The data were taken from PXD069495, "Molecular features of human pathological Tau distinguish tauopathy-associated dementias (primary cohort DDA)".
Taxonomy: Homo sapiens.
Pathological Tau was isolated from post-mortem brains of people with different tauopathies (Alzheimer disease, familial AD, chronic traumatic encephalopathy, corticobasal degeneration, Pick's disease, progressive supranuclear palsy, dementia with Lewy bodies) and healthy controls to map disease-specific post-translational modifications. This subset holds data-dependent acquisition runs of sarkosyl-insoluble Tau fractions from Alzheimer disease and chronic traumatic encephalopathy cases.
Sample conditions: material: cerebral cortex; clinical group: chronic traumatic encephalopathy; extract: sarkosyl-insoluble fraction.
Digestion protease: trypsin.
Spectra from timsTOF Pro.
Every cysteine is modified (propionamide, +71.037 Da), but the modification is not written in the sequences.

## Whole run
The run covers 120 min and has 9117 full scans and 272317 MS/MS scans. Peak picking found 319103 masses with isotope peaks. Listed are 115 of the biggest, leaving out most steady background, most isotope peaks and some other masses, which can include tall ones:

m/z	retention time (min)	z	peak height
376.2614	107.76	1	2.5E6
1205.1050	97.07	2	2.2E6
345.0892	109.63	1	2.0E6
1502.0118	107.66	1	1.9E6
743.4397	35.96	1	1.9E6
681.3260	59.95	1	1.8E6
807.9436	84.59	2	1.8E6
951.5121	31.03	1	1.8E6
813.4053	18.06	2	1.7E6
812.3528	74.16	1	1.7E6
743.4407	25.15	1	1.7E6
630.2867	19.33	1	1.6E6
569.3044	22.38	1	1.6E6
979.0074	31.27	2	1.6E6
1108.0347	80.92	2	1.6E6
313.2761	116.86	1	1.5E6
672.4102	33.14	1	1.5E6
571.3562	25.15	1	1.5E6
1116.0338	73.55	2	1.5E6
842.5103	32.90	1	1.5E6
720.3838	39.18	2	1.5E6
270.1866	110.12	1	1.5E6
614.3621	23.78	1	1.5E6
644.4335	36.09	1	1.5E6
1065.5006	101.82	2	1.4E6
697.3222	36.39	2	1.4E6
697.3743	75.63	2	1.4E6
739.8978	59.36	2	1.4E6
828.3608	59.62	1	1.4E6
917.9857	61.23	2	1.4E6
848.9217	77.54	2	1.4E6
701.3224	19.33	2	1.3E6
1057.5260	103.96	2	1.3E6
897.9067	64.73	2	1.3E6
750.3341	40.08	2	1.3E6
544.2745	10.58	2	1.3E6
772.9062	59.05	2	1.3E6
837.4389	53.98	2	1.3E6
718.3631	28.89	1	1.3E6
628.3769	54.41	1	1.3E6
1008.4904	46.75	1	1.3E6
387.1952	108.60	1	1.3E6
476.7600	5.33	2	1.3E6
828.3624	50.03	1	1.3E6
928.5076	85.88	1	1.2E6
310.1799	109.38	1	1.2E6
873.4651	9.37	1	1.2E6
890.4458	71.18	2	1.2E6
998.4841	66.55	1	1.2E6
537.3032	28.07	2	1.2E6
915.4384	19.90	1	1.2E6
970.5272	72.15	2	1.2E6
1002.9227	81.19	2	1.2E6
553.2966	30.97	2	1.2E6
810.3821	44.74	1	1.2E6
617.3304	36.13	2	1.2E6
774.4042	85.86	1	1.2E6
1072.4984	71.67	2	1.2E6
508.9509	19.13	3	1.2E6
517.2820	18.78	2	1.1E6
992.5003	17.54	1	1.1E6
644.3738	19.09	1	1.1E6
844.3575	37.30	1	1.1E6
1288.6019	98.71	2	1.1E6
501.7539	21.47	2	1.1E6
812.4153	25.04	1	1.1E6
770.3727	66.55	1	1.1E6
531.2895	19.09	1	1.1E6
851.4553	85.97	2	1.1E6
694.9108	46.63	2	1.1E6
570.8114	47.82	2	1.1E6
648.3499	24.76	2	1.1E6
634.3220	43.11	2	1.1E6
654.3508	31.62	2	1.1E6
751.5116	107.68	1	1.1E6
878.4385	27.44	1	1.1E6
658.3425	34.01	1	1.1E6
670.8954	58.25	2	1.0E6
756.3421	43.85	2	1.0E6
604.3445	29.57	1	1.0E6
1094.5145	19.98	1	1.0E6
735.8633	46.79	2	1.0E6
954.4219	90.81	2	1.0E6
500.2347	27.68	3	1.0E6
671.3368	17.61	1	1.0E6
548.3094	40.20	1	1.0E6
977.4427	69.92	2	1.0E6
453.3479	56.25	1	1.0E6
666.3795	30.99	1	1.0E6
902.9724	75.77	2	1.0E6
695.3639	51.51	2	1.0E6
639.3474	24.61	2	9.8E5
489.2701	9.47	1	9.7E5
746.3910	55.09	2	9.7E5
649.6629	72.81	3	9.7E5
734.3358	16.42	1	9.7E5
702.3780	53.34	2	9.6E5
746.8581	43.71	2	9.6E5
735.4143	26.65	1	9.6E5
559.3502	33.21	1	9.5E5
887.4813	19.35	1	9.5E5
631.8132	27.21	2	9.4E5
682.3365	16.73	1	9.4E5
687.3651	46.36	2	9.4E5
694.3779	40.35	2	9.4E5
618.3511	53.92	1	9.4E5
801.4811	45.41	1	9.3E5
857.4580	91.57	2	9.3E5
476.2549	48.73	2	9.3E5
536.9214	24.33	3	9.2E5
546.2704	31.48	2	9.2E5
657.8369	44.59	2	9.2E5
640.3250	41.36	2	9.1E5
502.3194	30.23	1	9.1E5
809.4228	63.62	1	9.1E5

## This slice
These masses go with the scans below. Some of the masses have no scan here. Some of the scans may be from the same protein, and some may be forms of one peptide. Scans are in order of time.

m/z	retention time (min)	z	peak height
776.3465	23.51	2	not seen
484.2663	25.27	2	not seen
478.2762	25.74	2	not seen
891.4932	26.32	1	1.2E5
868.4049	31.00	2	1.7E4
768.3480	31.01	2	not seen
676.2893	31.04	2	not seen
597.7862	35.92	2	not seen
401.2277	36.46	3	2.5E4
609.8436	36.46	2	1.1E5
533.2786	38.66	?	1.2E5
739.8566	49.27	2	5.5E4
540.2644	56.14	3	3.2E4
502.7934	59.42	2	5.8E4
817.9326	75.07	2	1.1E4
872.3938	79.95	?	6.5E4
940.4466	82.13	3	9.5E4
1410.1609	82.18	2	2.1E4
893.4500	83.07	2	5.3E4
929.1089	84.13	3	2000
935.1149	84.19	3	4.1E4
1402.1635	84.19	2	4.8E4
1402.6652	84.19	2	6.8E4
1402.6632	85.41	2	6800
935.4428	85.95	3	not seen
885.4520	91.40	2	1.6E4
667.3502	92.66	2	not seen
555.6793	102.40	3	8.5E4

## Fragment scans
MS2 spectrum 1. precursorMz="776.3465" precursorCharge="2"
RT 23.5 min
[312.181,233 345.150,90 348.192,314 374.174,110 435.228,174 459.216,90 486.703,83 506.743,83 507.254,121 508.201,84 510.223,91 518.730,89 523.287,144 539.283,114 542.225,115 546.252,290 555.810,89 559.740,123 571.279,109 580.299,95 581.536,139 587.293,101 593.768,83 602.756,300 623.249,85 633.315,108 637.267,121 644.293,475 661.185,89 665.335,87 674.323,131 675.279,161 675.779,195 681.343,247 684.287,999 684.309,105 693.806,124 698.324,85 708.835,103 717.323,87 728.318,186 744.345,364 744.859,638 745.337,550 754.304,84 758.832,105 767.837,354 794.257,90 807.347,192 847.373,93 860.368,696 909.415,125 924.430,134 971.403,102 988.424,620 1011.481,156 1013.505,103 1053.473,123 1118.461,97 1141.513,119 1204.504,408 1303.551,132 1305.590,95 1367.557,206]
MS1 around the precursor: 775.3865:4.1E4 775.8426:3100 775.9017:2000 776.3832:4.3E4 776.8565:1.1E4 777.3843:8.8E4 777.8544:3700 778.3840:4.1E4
Marked peaks: 312.181 [y2]; 459.216 [y3]; 644.293 [y5]; 745.337 [y6]; 860.368 [y7]; 988.424 [y8]; 1204.504 [y10]; 602.756 [y10++]; 1367.557 [y11]; 684.287 [y11++]; 348.192 [b3]; 435.228 [b4]; 807.347 [b7]; 580.299 [y5-CH4SO]; 681.343 [y6-CH4SO]; 728.318 [y6-NH3]; 924.430 [y8-CH4SO]; 971.403 [y8-NH3]; 1053.473 [y9-CH4SO]; 675.279 [y11-H2O++]; 675.779 [y11-NH3++]; 546.252 [b5-H2O]; 674.323 [b6-H2O]; 744.345 [precursor-CH4SO++]; 767.837 [precursor-NH3++]; 508.201 [internal YSEQ]
Interpretation: AIYSEQDTGQM(ox)HR
Confidence in the match: 99%

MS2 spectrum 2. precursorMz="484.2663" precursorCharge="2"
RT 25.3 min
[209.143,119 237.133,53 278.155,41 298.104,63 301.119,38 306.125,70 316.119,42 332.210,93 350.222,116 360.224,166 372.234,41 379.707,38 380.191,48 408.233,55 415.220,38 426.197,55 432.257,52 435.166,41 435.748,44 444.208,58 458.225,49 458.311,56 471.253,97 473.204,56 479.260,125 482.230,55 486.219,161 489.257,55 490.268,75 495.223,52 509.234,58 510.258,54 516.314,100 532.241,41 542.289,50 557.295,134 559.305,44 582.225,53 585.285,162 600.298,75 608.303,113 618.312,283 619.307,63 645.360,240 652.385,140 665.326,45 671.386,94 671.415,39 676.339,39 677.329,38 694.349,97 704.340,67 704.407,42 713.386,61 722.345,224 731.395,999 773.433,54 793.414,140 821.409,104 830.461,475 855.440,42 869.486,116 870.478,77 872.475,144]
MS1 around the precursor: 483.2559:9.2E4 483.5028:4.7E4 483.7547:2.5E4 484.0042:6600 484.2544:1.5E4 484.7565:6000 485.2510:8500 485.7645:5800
Marked peaks: 360.224 [y4]; 489.257 [y5]; 618.312 [y6]; 731.395 [y7]; 830.461 [y8]; 237.133 [b2]; 350.222 [b3]; 479.260 [b4]; 608.303 [b5]; 665.326 [b6]; 722.345 [b7]; 821.409 [b8]; 471.253 [y5-H2O]; 600.298 [y6-H2O]; 713.386 [y7-H2O]; 332.210 [b3-H2O]; 704.340 [b7-H2O]; 209.143 [a2]; 694.349 [a7]; 793.414 [a8]
Interpretation: HVIEEGGVK
Confidence in the match: 99%

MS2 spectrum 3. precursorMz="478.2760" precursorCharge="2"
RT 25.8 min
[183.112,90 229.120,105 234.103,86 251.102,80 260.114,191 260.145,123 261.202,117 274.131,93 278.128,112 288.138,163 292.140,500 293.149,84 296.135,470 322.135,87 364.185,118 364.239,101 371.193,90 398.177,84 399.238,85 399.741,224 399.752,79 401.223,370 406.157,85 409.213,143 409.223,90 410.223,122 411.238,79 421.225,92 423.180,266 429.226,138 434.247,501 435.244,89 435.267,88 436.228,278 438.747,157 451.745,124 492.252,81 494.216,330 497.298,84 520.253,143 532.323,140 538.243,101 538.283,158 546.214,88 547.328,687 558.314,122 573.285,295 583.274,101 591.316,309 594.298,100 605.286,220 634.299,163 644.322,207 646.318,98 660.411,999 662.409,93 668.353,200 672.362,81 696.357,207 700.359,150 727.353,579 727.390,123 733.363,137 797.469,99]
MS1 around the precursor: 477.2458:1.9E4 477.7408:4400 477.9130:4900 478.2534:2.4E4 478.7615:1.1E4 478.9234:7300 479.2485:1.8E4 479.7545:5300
Marked peaks: 434.247 [y3]; 547.328 [y4]; 660.411 [y5]; 797.469 [y6]; 399.238 [y6++]; 296.135 [b3]; 409.223 [b4]; 696.357 [b6]; 278.128 [b3-H2O]; 668.353 [a6]; 401.223 [internal ILC]; 538.283 [internal HILC]
Interpretation: GTHILCIK
Confidence in the match: 98%

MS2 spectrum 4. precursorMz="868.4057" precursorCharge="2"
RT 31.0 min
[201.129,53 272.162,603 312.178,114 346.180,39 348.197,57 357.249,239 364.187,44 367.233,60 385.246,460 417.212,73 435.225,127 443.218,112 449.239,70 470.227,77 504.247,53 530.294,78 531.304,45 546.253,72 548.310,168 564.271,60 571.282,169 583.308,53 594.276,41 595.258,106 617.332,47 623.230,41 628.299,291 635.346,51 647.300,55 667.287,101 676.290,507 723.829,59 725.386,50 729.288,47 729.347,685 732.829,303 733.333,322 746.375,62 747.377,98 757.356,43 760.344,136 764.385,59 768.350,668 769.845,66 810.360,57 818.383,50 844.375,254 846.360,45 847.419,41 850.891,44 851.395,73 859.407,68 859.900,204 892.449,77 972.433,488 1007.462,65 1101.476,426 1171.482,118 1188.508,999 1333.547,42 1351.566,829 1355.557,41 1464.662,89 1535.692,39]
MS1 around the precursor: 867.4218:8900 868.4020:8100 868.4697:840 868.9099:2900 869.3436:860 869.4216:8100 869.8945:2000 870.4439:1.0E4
Marked peaks: 312.178 [y2]; 443.218 [y3]; 571.282 [y4]; 628.299 [y5]; 729.347 [y6]; 844.375 [y7]; 972.433 [y8]; 1101.476 [y9]; 1188.508 [y10]; 1351.566 [y11]; 676.290 [y11++]; 1464.662 [y12]; 732.829 [y12++]; 1535.692 [y13]; 768.350 [y13++]; 272.162 [b3]; 385.246 [b4]; 548.310 [b5]; 635.346 [b6]; 764.385 [b7]; 892.449 [b8]; 1007.462 [b9]; 1171.482 [y10-NH3]; 1333.547 [y11-H2O]; 667.287 [y11-H2O++]; 723.829 [y12-H2O++]; 367.233 [b4-H2O]; 530.294 [b5-H2O]; 617.332 [b6-H2O]; 746.375 [b7-H2O]; 357.249 [a4]; 859.407 [precursor-H2O++]; 859.900 [precursor-NH3++]; 346.180 [internal IYS-H2O]; 364.187 [internal IYS]; 435.225 [internal AIYS]; 733.333 [y12++ isotope]
Interpretation: TVAIYSEQDTGQMHR
Confidence in the match: 99%

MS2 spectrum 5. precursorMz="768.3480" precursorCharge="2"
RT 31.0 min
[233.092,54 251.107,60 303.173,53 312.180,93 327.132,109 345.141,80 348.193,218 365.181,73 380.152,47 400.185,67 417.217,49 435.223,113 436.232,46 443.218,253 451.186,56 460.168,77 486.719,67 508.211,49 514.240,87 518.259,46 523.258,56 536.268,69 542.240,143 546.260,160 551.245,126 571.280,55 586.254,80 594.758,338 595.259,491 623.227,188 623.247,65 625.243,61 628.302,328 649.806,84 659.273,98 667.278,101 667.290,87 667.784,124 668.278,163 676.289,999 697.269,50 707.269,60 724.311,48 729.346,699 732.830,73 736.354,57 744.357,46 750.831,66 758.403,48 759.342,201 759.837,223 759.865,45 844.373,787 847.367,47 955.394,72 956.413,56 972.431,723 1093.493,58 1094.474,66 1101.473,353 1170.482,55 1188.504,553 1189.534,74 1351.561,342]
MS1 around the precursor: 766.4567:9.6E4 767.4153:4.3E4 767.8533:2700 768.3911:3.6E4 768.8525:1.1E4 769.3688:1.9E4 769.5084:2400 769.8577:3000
Compared with scan 1, the neutral mass is about 16.00 Da lighter. The peaks in common include that scan's b3, b4 and y2. Moved by the same mass: scan 1's y3 to 443.218, y5 to 628.302, y6 to 729.346, y7 to 844.373, y8 to 972.431.
Marked peaks: 312.180 [y2]; 443.218 [y3]; 571.280 [y4]; 628.302 [y5]; 729.346 [y6]; 365.181 [y6++]; 844.373 [y7]; 972.431 [y8]; 486.719 [y8++]; 1101.473 [y9]; 551.245 [y9++]; 1188.504 [y10]; 594.758 [y10++]; 1351.561 [y11]; 676.289 [y11++]; 732.830 [y12++]; 348.193 [b3]; 435.223 [b4]; 542.240 [y9-H2O++]; 667.278 [y11-H2O++]; 724.311 [y12-NH3++]; 417.217 [b4-H2O]; 546.260 [b5-H2O]; 759.342 [precursor-H2O++]; 759.837 [precursor-NH3++]; 327.132 [internal SEQ-H2O]; 345.141 [internal SEQ]; 460.168 [internal SEQD]; 595.259 [y10++ isotope]; 667.784 [y11-H2O++ isotope]
Interpretation: AIYSEQDTGQMHR
Confidence in the match: 99%

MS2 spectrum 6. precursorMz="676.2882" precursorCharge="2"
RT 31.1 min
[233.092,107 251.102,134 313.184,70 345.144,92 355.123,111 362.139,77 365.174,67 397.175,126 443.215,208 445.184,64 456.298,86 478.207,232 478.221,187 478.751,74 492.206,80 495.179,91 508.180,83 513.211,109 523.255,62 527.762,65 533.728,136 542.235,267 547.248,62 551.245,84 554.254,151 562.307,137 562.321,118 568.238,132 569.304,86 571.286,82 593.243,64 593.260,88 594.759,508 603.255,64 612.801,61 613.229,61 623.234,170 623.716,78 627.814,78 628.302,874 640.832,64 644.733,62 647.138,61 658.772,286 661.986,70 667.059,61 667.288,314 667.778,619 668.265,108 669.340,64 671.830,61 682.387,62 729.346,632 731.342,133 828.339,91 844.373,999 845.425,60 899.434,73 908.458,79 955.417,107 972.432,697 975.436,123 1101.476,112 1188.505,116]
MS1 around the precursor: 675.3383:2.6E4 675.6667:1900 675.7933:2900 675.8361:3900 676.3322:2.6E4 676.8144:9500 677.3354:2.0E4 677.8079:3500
Compared with scan 5, this peptide measures about 184.12 Da lighter. The peaks in common include scan 5's y6, y6++, y7, y8, y9, y9++, y10 and y10++. Moved by the same mass: that scan's b4 to 251.102 (b2 here).
Marked peaks: 443.215 [y3]; 571.286 [y4]; 628.302 [y5]; 729.346 [y6]; 365.174 [y6++]; 844.373 [y7]; 972.432 [y8]; 1101.476 [y9]; 551.245 [y9++]; 1188.505 [y10]; 594.759 [y10++]; 251.102 [b2]; 623.234 [b5]; 554.254 [y4-NH3]; 955.417 [y8-NH3]; 478.207 [y8-NH3++]; 542.235 [y9-H2O++]; 233.092 [b2-H2O]; 362.139 [b3-H2O]; 667.288 [precursor-H2O++]; 667.778 [precursor-NH3++]
Interpretation: YSEQDTGQMHR
Confidence in the match: 99%

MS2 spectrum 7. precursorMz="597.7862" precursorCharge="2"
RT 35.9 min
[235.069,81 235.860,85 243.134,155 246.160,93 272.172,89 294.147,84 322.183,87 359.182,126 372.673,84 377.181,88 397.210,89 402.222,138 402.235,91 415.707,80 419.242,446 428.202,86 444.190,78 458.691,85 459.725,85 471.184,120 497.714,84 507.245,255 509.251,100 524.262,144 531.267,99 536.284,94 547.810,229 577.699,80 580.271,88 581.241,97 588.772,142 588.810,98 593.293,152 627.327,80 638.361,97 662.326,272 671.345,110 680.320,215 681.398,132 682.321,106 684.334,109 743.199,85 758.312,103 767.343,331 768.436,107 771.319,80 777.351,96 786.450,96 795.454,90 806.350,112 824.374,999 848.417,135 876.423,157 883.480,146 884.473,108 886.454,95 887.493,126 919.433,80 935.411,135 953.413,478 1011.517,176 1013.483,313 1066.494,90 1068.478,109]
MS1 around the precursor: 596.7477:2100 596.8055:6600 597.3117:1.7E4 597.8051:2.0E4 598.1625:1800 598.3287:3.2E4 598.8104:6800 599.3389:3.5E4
Marked peaks: 322.183 [y2]; 419.242 [y3]; 593.293 [y4]; 680.320 [y5]; 767.343 [y6]; 824.374 [y7]; 953.413 [y8]; 1066.494 [y9]; 806.350 [y7-H2O]; 935.411 [y8-H2O]; 758.312 [b8-H2O]; 588.772 [precursor-H2O++]
Interpretation: GALEGSSCPFR
Confidence in the match: 99%

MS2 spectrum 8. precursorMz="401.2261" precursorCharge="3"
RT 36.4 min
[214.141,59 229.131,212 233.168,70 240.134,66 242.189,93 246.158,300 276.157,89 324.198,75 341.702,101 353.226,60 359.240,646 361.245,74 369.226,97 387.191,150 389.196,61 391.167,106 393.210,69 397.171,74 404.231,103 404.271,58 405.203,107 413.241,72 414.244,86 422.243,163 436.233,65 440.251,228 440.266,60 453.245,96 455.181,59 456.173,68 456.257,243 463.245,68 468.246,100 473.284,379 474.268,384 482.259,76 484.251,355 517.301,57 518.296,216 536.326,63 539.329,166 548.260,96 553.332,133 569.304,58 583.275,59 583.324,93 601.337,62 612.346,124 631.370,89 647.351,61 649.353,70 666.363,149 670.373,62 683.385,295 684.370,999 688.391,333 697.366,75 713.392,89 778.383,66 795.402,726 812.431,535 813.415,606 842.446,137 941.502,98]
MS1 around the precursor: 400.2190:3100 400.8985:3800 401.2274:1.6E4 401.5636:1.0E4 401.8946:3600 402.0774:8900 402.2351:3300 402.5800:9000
Marked peaks: 246.158 [y2]; 359.240 [y3]; 456.257 [y4]; 684.370 [y6]; 813.415 [y7]; 941.502 [y8]; 518.296 [b4]; 647.351 [b5]; 229.131 [y2-NH3]; 666.363 [y6-H2O]; 795.402 [y7-H2O]; 233.168 [a2]; 601.337 [precursor++]; 242.189 [internal LK]; 387.191 [internal KEE]; 455.181 [internal EEVN(-nh3)]
Interpretation: FLKEEVN(-nh3)IAR
Confidence in the match: 35%
Not ruled out: something else - 65%

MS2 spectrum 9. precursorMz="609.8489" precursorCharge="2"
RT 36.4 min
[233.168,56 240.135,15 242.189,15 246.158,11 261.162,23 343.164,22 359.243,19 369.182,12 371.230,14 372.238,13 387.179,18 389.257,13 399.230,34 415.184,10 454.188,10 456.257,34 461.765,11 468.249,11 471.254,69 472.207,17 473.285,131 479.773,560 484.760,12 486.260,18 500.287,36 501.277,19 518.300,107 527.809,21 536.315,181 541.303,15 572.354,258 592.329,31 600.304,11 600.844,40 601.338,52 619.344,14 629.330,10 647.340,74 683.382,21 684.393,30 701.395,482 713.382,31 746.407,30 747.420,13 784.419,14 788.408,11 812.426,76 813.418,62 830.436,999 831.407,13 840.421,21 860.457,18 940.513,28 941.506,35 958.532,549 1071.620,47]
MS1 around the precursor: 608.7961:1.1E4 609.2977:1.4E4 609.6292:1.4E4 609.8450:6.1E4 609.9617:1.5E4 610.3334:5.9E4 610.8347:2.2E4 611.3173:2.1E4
Marked peaks: 246.158 [y2]; 359.243 [y3]; 473.285 [y4]; 572.354 [y5]; 701.395 [y6]; 830.436 [y7]; 958.532 [y8]; 479.773 [y8++]; 1071.620 [y9]; 536.315 [y9++]; 261.162 [b2]; 389.257 [b3]; 518.300 [b4]; 647.340 [b5]; 746.407 [b6]; 860.457 [b7]; 456.257 [y4-NH3]; 683.382 [y6-H2O]; 812.426 [y7-H2O]; 813.418 [y7-NH3]; 940.513 [y8-H2O]; 941.506 [y8-NH3]; 471.254 [y8-NH3++]; 500.287 [b4-H2O]; 501.277 [b4-NH3]; 629.330 [b5-H2O]; 233.168 [a2]; 619.344 [a5]; 600.844 [precursor-H2O++]; 601.338 [precursor-NH3++]; 242.189 [internal LK]; 343.164 [internal EVN]; 371.230 [internal LKE]; 472.207 [internal EEVN]; 486.260 [internal KEEV]
Interpretation: FLKEEVNIAR
Confidence in the match: 99%

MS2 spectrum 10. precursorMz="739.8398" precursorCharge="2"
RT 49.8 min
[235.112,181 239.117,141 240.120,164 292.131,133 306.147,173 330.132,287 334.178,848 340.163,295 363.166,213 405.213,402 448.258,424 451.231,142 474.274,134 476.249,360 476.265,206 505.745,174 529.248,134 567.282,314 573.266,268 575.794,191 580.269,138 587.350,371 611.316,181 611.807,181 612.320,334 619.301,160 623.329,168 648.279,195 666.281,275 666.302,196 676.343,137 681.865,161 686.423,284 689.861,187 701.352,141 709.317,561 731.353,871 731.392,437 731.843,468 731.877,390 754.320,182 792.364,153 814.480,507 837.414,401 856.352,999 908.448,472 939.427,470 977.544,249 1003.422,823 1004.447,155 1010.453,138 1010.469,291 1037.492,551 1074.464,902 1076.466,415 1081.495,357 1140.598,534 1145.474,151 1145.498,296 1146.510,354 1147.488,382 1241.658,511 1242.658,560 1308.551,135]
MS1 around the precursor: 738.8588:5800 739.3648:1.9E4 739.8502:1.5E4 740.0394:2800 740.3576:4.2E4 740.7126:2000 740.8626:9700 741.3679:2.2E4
Marked peaks: 567.282 [y5]; 856.352 [y7]; 1003.422 [y8]; 1074.464 [y9]; 1145.498 [y10]; 1308.551 [y11]; 334.178 [b3]; 405.213 [b4]; 476.249 [b5]; 623.329 [b6]; 939.427 [y8-CH4SO]; 1010.469 [y9-CH4SO]; 1081.495 [y10-CH4SO]; 448.258 [a5]; 306.147 [internal YAA]; 1146.510 [y10 isotope]
Interpretation: GLYAAFDCTATM(ox)K
Confidence in the match: 99%

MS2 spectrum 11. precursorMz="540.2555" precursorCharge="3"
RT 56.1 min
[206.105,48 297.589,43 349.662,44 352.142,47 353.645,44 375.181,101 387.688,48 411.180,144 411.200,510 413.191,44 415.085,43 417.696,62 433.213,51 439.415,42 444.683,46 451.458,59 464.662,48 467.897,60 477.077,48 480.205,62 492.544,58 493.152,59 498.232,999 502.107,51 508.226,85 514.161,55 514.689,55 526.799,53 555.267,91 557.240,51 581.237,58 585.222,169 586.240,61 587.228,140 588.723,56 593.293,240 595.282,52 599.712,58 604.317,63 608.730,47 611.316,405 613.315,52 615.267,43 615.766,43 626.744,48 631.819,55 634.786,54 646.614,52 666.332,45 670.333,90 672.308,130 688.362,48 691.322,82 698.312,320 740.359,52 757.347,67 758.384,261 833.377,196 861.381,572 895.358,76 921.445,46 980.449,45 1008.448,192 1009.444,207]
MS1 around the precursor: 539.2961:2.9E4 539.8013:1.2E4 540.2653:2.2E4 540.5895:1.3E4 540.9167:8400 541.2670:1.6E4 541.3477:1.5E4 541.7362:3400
Marked peaks: 411.200 [y4]; 206.105 [y4++]; 498.232 [y5]; 611.316 [y6]; 758.384 [y7]; 921.445 [y8]; 411.180 [b3]; 585.222 [b4]; 698.312 [b5]; 349.662 [b5++]; 861.381 [b6]; 1008.448 [b7]; 593.293 [y6-H2O]; 740.359 [y7-H2O]; 833.377 [a6]; 980.449 [a7]; 1009.444 [b7 isotope]
Interpretation: VHCCLYFISPTGH
Confidence in the match: 99%

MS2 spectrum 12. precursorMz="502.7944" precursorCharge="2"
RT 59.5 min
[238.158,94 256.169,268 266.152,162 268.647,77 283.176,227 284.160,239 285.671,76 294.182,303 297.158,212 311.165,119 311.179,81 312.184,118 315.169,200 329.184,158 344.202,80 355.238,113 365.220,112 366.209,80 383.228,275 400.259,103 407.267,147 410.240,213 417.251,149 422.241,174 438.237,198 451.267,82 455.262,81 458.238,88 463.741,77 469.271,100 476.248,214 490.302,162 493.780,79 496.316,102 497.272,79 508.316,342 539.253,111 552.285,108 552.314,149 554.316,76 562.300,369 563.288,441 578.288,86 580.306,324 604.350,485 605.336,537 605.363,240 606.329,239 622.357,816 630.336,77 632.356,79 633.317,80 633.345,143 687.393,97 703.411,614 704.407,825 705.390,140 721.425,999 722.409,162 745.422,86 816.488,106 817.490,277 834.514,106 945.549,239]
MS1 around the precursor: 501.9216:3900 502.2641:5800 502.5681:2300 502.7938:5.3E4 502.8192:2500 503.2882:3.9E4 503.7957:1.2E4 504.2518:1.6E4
Marked peaks: 294.182 [y2]; 407.267 [y3]; 508.316 [y4]; 622.357 [y5]; 721.425 [y6]; 834.514 [y7]; 284.160 [b3]; 383.228 [b4]; 497.272 [b5]; 490.302 [y4-H2O]; 604.350 [y5-H2O]; 605.336 [y5-NH3]; 703.411 [y6-H2O]; 704.407 [y6-NH3]; 816.488 [y7-H2O]; 817.490 [y7-NH3]; 266.152 [b3-H2O]; 365.220 [b4-H2O]; 580.306 [b6-H2O]; 256.169 [a3]; 493.780 [precursor-H2O++]; 297.158 [internal VNT-H2O]; 315.169 [internal VNT]; 329.184 [internal NTL]; 410.240 [internal T(-h2o)LVN]; 476.248 [internal NTLF]
Interpretation: ST(-h2o)LVNTLFK
Confidence in the match: 50%
Not ruled out: S(-h2o)TLVNTLFK - 40%
The fragments leave the site open.

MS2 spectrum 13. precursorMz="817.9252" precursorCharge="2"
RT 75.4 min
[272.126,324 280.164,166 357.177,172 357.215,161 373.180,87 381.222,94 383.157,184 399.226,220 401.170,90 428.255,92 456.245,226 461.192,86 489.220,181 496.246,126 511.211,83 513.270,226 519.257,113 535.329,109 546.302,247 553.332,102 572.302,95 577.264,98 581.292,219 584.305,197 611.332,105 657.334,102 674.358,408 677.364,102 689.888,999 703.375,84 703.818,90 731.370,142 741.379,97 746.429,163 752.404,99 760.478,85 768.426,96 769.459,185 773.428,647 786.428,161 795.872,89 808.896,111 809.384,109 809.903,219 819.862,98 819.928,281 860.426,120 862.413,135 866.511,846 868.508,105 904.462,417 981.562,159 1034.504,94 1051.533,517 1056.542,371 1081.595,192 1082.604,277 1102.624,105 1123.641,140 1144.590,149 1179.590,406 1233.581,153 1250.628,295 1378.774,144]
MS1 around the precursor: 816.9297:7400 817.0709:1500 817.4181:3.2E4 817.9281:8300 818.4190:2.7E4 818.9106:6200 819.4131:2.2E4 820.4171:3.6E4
Marked peaks: 546.302 [y5]; 674.358 [y6]; 773.428 [y7]; 904.462 [y8]; 1051.533 [y9]; 1179.590 [y10]; 1250.628 [y11]; 272.126 [b3]; 456.245 [b5]; 584.305 [b6]; 731.370 [b7]; 862.413 [b8]; 657.334 [y6-NH3]; 1034.504 [y9-NH3]; 581.292 [y10-H2O++]; 703.375 [a7]; 357.177 [internal GDLA]
Interpretation: VGDLAQFMVQNGLSR
Confidence in the match: 99%

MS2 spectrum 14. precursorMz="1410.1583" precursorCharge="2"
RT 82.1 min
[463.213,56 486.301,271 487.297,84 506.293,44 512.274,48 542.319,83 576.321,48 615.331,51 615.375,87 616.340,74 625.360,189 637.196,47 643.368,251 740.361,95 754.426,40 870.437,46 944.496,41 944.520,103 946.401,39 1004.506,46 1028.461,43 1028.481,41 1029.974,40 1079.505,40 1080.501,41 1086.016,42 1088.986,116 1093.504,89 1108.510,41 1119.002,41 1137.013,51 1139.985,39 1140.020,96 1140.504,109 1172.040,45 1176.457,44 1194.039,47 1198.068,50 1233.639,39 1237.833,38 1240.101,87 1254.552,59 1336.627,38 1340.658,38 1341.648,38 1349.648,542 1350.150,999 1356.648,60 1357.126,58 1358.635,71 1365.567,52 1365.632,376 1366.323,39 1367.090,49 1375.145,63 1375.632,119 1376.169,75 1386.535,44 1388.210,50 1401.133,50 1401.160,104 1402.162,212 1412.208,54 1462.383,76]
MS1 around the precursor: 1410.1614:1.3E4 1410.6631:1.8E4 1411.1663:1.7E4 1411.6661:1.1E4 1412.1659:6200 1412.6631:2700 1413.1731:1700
Marked peaks: 615.331 [y5]; 1088.986 [y18++]; 542.319 [b5]; 643.368 [b6]; 625.360 [b6-H2O]; 615.375 [a6]; 1401.160 [precursor-H2O++]
Interpretation: LTVIDTP(ox)GFGDQINNENCWEPIEK
Confidence in the match: 30%
Not ruled out: LTVIDTPGFGDQINNENCW(ox)EPIEK - 10%; something else - 60%
The fragments leave the site open.

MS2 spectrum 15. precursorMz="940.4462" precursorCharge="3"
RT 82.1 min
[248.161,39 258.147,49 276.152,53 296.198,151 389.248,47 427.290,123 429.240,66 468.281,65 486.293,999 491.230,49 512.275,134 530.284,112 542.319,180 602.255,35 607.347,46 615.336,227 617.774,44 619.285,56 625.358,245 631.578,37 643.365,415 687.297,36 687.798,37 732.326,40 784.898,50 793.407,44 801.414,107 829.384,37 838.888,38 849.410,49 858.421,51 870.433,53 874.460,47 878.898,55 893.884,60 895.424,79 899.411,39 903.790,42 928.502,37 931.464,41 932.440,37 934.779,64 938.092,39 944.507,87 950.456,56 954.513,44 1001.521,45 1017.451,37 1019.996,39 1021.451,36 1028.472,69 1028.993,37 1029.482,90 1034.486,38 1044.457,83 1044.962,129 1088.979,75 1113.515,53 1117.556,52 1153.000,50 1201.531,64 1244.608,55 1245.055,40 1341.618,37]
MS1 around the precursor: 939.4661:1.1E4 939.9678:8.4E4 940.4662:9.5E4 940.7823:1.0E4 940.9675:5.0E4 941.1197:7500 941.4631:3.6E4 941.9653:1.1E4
Marked peaks: none
Interpretation: unknown

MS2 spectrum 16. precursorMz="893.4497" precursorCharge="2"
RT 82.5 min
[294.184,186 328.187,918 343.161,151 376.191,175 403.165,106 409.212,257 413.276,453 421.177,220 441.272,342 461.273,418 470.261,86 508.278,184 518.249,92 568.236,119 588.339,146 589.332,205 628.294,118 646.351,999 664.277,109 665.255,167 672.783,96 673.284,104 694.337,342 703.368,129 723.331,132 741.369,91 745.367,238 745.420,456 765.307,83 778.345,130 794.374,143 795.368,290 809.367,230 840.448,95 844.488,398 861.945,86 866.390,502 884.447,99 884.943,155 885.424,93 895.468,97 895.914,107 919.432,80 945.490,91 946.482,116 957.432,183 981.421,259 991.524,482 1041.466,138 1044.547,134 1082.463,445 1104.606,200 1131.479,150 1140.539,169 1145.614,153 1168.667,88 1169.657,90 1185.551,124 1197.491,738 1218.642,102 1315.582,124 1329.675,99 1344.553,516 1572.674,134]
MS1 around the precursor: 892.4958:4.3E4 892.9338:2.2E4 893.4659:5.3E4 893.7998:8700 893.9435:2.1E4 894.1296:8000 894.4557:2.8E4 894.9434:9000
Marked peaks: 461.273 [y5]; 589.332 [y6]; 646.351 [y7]; 745.420 [y8]; 844.488 [y9]; 991.524 [y10]; 1104.606 [y11]; 1218.642 [y12]; 421.177 [b4]; 568.236 [b5]; 795.368 [b7]; 1041.466 [b9]; 1140.539 [b10]; 403.165 [b4-H2O]; 664.277 [b6-H2O]; 665.255 [b6-NH3]; 778.345 [b7-NH3]; 884.447 [precursor-H2O++]; 884.943 [precursor-NH3++]
Interpretation: TGFDFNIM(ox)VVGQSGLGK
Confidence in the match: 99%

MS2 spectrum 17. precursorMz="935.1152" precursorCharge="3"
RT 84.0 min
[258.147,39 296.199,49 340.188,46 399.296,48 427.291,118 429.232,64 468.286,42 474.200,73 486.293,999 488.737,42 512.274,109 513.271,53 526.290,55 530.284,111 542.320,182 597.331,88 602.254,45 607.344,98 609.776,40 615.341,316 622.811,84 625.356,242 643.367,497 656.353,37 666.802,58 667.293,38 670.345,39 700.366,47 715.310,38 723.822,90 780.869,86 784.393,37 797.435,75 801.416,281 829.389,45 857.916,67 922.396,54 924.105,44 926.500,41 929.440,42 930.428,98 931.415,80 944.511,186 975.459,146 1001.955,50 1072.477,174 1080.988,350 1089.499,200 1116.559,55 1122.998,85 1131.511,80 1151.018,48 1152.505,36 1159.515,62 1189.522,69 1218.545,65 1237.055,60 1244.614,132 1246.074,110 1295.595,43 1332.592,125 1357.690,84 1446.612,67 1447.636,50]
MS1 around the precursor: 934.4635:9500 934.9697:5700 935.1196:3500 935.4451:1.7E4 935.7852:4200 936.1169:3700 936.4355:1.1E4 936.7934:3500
Marked peaks: 486.293 [y4]; 615.341 [y5]; 801.416 [y6]; 975.459 [y7]; 1089.499 [y8]; 1218.545 [y9]; 609.776 [y9++]; 1332.592 [y10]; 666.802 [y10++]; 723.822 [y11++]; 930.428 [y15++]; 1080.988 [y18++]; 1131.511 [y19++]; 427.291 [b4]; 542.320 [b5]; 643.367 [b6]; 797.435 [b8]; 944.511 [b9]; 1116.559 [b11]; 1244.614 [b12]; 1357.690 [b13]; 258.147 [y2-H2O]; 468.286 [y4-H2O]; 597.331 [y5-H2O]; 784.393 [y6-NH3]; 1072.477 [y8-NH3]; 715.310 [y11-NH3++]; 1122.998 [y19-NH3++]; 1237.055 [y21-NH3++]; 296.199 [b3-H2O]; 625.356 [b6-H2O]; 926.500 [b9-H2O]; 399.296 [a4]; 929.440 [precursor-NH3+++]; 340.188 [internal EPI]; 429.232 [internal TVID]; 474.200 [internal PGFGD]; 602.254 [internal PGFGDQ]
Interpretation: LTVIDTPGFGDQINNENCWEPIEK
Confidence in the match: 99%

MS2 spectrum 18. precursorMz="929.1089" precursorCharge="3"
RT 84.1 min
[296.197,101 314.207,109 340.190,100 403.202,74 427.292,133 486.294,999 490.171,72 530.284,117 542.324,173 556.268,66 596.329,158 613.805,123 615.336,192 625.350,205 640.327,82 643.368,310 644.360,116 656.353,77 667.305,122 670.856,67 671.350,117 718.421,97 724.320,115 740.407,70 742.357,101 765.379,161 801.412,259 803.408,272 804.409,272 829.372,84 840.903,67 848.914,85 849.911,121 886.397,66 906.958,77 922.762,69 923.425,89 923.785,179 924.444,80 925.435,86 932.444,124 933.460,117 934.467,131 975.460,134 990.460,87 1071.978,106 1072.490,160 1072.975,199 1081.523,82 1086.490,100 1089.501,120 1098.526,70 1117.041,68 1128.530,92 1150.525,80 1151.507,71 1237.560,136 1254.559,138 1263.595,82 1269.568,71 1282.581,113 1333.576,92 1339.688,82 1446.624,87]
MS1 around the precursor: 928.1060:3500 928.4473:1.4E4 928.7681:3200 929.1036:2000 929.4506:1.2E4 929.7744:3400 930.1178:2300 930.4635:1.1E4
Relative to scan 17, the neutral mass is about 18.02 Da lighter. Recurring here: scan 17's b4, b5, b6, y4, y5, y6, y7 and y8. Moved by the same mass, divided by the ion's charge: that scan's b11 to 1098.526, b13 to 1339.688, y18++ to 1071.978.
Marked peaks: 486.294 [y4]; 615.336 [y5]; 801.412 [y6]; 975.460 [y7]; 1089.501 [y8]; 1446.624 [y11]; 1071.978 [y18++]; 314.207 [b3]; 427.292 [b4]; 542.324 [b5]; 643.368 [b6]; 740.407 [b7]; 1098.526 [b11]; 1339.688 [b13]; 1072.490 [y8-NH3]; 296.197 [b3-H2O]; 625.350 [b6-H2O]; 923.425 [precursor-NH3+++]; 490.171 [internal CWE]
Interpretation: LTVIDTPGFGD(-h2o)QINNENCWEPIEK
Confidence in the match: 80%
Not ruled out: something else - 20%

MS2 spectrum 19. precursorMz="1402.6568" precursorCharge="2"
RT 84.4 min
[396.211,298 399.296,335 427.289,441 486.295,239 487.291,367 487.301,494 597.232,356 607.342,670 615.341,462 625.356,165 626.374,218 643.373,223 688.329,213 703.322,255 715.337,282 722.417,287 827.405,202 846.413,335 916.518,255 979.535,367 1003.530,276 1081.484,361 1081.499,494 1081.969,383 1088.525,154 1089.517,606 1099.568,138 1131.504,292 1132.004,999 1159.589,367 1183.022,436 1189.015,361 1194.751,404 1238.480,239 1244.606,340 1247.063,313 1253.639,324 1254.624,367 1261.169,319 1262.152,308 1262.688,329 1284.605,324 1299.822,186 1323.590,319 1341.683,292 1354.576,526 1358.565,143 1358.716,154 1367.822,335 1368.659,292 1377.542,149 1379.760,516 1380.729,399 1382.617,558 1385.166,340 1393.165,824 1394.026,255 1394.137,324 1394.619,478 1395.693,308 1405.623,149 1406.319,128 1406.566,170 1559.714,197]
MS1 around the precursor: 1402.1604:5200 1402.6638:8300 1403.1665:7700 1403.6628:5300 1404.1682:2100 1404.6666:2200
Marked peaks: 486.295 [y4]; 615.341 [y5]; 1089.517 [y8]; 1081.484 [y18++]; 1132.004 [y19++]; 427.289 [b4]; 643.373 [b6]; 1244.606 [b12]; 625.356 [b6-H2O]; 722.417 [b7-H2O]; 399.296 [a4]; 1394.137 [precursor-NH3++]
Interpretation: LTVIDTPGFGDQINN(deam)ENCWEPIEK
Confidence in the match: 30%
Not ruled out: LTVIDTPGFGDQIN(deam)NENCWEPIEK - 25%; LTVIDTPGFGDQ(deam)INNENCWEPIEK - 20%; something else - 25%
The fragments leave the site open.

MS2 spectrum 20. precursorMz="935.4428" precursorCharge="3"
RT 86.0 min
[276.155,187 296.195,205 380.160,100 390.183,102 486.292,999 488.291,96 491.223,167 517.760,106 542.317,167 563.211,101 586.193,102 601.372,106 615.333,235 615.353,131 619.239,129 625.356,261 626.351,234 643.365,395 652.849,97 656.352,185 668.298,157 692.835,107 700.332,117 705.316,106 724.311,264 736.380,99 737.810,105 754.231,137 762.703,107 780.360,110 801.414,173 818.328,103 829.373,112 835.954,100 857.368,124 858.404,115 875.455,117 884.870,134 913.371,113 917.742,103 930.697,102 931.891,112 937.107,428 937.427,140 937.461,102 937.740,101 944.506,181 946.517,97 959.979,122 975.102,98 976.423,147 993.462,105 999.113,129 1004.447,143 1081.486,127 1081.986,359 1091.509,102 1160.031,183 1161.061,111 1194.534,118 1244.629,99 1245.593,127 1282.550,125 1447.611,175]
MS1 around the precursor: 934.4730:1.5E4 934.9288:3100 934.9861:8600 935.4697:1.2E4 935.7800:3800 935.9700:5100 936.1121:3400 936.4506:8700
Marked peaks: 276.155 [y2]; 486.292 [y4]; 615.333 [y5]; 801.414 [y6]; 1447.611 [y11]; 724.311 [y11++]; 1004.447 [y16++]; 1081.486 [y18++]; 542.317 [b5]; 643.365 [b6]; 944.506 [b9]; 1244.629 [b12]; 296.195 [b3-H2O]; 625.356 [b6-H2O]
Interpretation: LTVIDTPGFGDQINN(deam)ENCWEPIEK
Confidence in the match: 45%
Not ruled out: LTVIDTPGFGDQIN(deam)NENCWEPIEK - 20%; LTVIDTPGFGDQINNEN(deam)CWEPIEK - 15%
The fragments leave the site open.

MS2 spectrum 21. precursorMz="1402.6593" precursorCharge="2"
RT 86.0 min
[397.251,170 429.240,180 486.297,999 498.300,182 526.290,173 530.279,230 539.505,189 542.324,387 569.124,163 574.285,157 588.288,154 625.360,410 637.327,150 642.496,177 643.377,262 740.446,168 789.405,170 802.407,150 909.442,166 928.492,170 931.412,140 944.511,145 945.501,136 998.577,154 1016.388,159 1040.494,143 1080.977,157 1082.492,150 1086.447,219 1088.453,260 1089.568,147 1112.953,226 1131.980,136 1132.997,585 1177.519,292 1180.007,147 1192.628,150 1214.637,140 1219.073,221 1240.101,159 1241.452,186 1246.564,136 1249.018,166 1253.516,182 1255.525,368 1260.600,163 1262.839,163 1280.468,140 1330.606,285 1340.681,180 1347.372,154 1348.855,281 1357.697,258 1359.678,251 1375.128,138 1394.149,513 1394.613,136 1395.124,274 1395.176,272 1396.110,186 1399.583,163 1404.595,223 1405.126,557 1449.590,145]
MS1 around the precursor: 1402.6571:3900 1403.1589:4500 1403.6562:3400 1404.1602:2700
Marked peaks: 486.297 [y4]; 1131.980 [y19++]; 542.324 [b5]; 643.377 [b6]; 944.511 [b9]; 1357.697 [b13]; 625.360 [b6-H2O]; 1340.681 [b13-NH3]; 1394.149 [precursor-NH3++]; 429.240 [internal TVID]
Interpretation: LTVIDTPGFGDQINN(deam)ENCWEPIEK
Confidence in the match: 10%
Not ruled out: LTVIDTPGFGDQINNEN(deam)CWEPIEK - 10%; LTVIDTPGFGDQINNENCWEPIEK selected as M+1 - 5%; LTVIDTPGFGDQIN(deam)NENCWEPIEK - 5%; something else - 70%

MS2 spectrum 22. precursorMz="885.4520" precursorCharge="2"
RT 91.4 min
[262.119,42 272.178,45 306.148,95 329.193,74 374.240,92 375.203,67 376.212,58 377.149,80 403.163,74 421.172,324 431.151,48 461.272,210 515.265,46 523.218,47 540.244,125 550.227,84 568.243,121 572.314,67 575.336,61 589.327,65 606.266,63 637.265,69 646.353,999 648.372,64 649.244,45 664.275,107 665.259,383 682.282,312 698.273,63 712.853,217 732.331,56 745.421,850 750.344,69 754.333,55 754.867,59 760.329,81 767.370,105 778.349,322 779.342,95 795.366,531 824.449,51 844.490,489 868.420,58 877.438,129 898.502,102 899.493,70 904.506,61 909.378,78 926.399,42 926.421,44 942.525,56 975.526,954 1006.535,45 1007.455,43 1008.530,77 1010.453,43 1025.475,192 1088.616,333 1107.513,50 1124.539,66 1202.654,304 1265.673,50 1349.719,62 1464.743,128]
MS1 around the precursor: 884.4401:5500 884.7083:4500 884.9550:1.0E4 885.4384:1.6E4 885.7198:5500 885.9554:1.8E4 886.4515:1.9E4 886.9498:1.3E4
Against scan 16, this peptide measures about 16.00 Da lighter. Shared peaks include scan 16's b4, b5, b7, y5, y6, y7, y8 and y9. Shifted by that mass: that scan's b9 to 1025.475, b10 to 1124.539, y10 to 975.526, y11 to 1088.616, y12 to 1202.654.
Marked peaks: 374.240 [y4]; 461.272 [y5]; 589.327 [y6]; 646.353 [y7]; 745.421 [y8]; 844.490 [y9]; 975.526 [y10]; 1088.616 [y11]; 1202.654 [y12]; 1349.719 [y13]; 1464.743 [y14]; 306.148 [b3]; 421.172 [b4]; 568.243 [b5]; 682.282 [b6]; 795.366 [b7]; 926.399 [b8]; 1025.475 [b9]; 1124.539 [b10]; 572.314 [y6-NH3]; 403.163 [b4-H2O]; 550.227 [b5-H2O]; 664.275 [b6-H2O]; 665.259 [b6-NH3]; 778.349 [b7-NH3]; 909.378 [b8-NH3]; 1007.455 [b9-H2O]; 1107.513 [b10-NH3]; 540.244 [a5]; 767.370 [a7]; 262.119 [internal FN]; 375.203 [internal FNI]
Interpretation: TGFDFNIMVVGQSGLGK
Confidence in the match: 99%

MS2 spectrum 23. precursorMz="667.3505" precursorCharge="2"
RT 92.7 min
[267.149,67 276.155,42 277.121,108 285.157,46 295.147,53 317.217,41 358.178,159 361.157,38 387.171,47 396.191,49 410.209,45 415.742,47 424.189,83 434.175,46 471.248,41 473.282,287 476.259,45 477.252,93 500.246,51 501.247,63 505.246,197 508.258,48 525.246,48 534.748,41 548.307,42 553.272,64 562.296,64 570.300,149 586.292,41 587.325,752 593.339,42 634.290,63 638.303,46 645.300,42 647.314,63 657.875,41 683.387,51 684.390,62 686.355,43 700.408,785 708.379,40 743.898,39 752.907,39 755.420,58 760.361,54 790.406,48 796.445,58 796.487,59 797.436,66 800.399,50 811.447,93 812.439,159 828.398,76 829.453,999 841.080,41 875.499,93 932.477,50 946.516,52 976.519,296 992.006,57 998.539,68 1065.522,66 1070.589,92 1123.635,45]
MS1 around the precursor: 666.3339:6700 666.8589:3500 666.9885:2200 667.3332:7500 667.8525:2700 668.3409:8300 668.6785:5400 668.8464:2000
Marked peaks: 473.282 [y4]; 587.325 [y5]; 700.408 [y6]; 829.453 [y7]; 976.519 [y8]; 562.296 [y9++]; 358.178 [b3]; 505.246 [b4]; 634.290 [b5]; 570.300 [y5-NH3]; 683.387 [y6-NH3]; 811.447 [y7-H2O]; 477.252 [a4]; 285.157 [internal LNG]; 424.189 [internal FFE]
Interpretation: (pyro)-QVFFELNGQLR
Confidence in the match: 99%

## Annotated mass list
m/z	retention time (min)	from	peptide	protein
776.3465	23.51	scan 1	AIYSEQDTGQM(ox)HR	PC
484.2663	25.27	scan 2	HVIEEGGVK	SEPTIN3
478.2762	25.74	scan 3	GTHILCIK	PC
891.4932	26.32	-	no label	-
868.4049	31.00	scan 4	TVAIYSEQDTGQMHR	PC
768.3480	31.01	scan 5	AIYSEQDTGQMHR	PC
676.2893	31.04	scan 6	YSEQDTGQMHR	PC
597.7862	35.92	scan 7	GALEGSSCPFR	HMOX2
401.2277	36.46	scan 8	FLKEEVN(-nh3)IAR (only a guess)	SEPTIN3, if the peptide is right
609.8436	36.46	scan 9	FLKEEVNIAR	SEPTIN3
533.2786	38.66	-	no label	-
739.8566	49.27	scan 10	GLYAAFDCTATM(ox)K	PC
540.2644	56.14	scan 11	VHCCLYFISPTGH	SEPTIN3
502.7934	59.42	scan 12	ST(-h2o)LVNTLFK (site uncertain)	SEPTIN3
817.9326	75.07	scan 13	VGDLAQFMVQNGLSR	PC
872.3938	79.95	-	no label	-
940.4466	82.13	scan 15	no label	-
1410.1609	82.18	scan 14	LTVIDTP(ox)GFGDQINNENCWEPIEK (only a guess)	SEPTIN3, if the peptide is right
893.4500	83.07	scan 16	TGFDFNIM(ox)VVGQSGLGK	SEPTIN3
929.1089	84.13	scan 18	LTVIDTPGFGD(-h2o)QINNENCWEPIEK (uncertain)	SEPTIN3, if the peptide is right
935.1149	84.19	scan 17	LTVIDTPGFGDQINNENCWEPIEK	SEPTIN3
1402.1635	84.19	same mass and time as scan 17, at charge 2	LTVIDTPGFGDQINNENCWEPIEK	SEPTIN3
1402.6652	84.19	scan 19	LTVIDTPGFGDQINN(deam)ENCWEPIEK (only a guess)	SEPTIN3, if the peptide is right
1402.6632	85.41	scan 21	LTVIDTPGFGDQINN(deam)ENCWEPIEK (only a guess)	SEPTIN3, if the peptide is right
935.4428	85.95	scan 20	LTVIDTPGFGDQINN(deam)ENCWEPIEK (site uncertain)	SEPTIN3
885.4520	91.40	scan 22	TGFDFNIMVVGQSGLGK	SEPTIN3
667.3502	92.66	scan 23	(pyro)-QVFFELNGQLR	PC
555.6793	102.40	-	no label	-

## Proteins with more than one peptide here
- Scans 1, 3, 4, 5, 6, 10, 13 and 23: 7 peptides of Pyruvate carboxylase, mitochondrial (PC, P11498). These scans cover residues 63-77, 734-741, 843-855, 914-928 and 1075-1085 of its 1178 residues.
- Scans 2, 9, 11, 12, 16, 17, 20 and 22: 6 peptides of Neuronal-specific septin-3 (SEPTIN3, Q9UH03). These scans cover residues 58-83, 110-118, 121-144, 153-162 and 171-183 of its 358 residues. Scans 8, 14, 18, 19 and 21 may belong here too.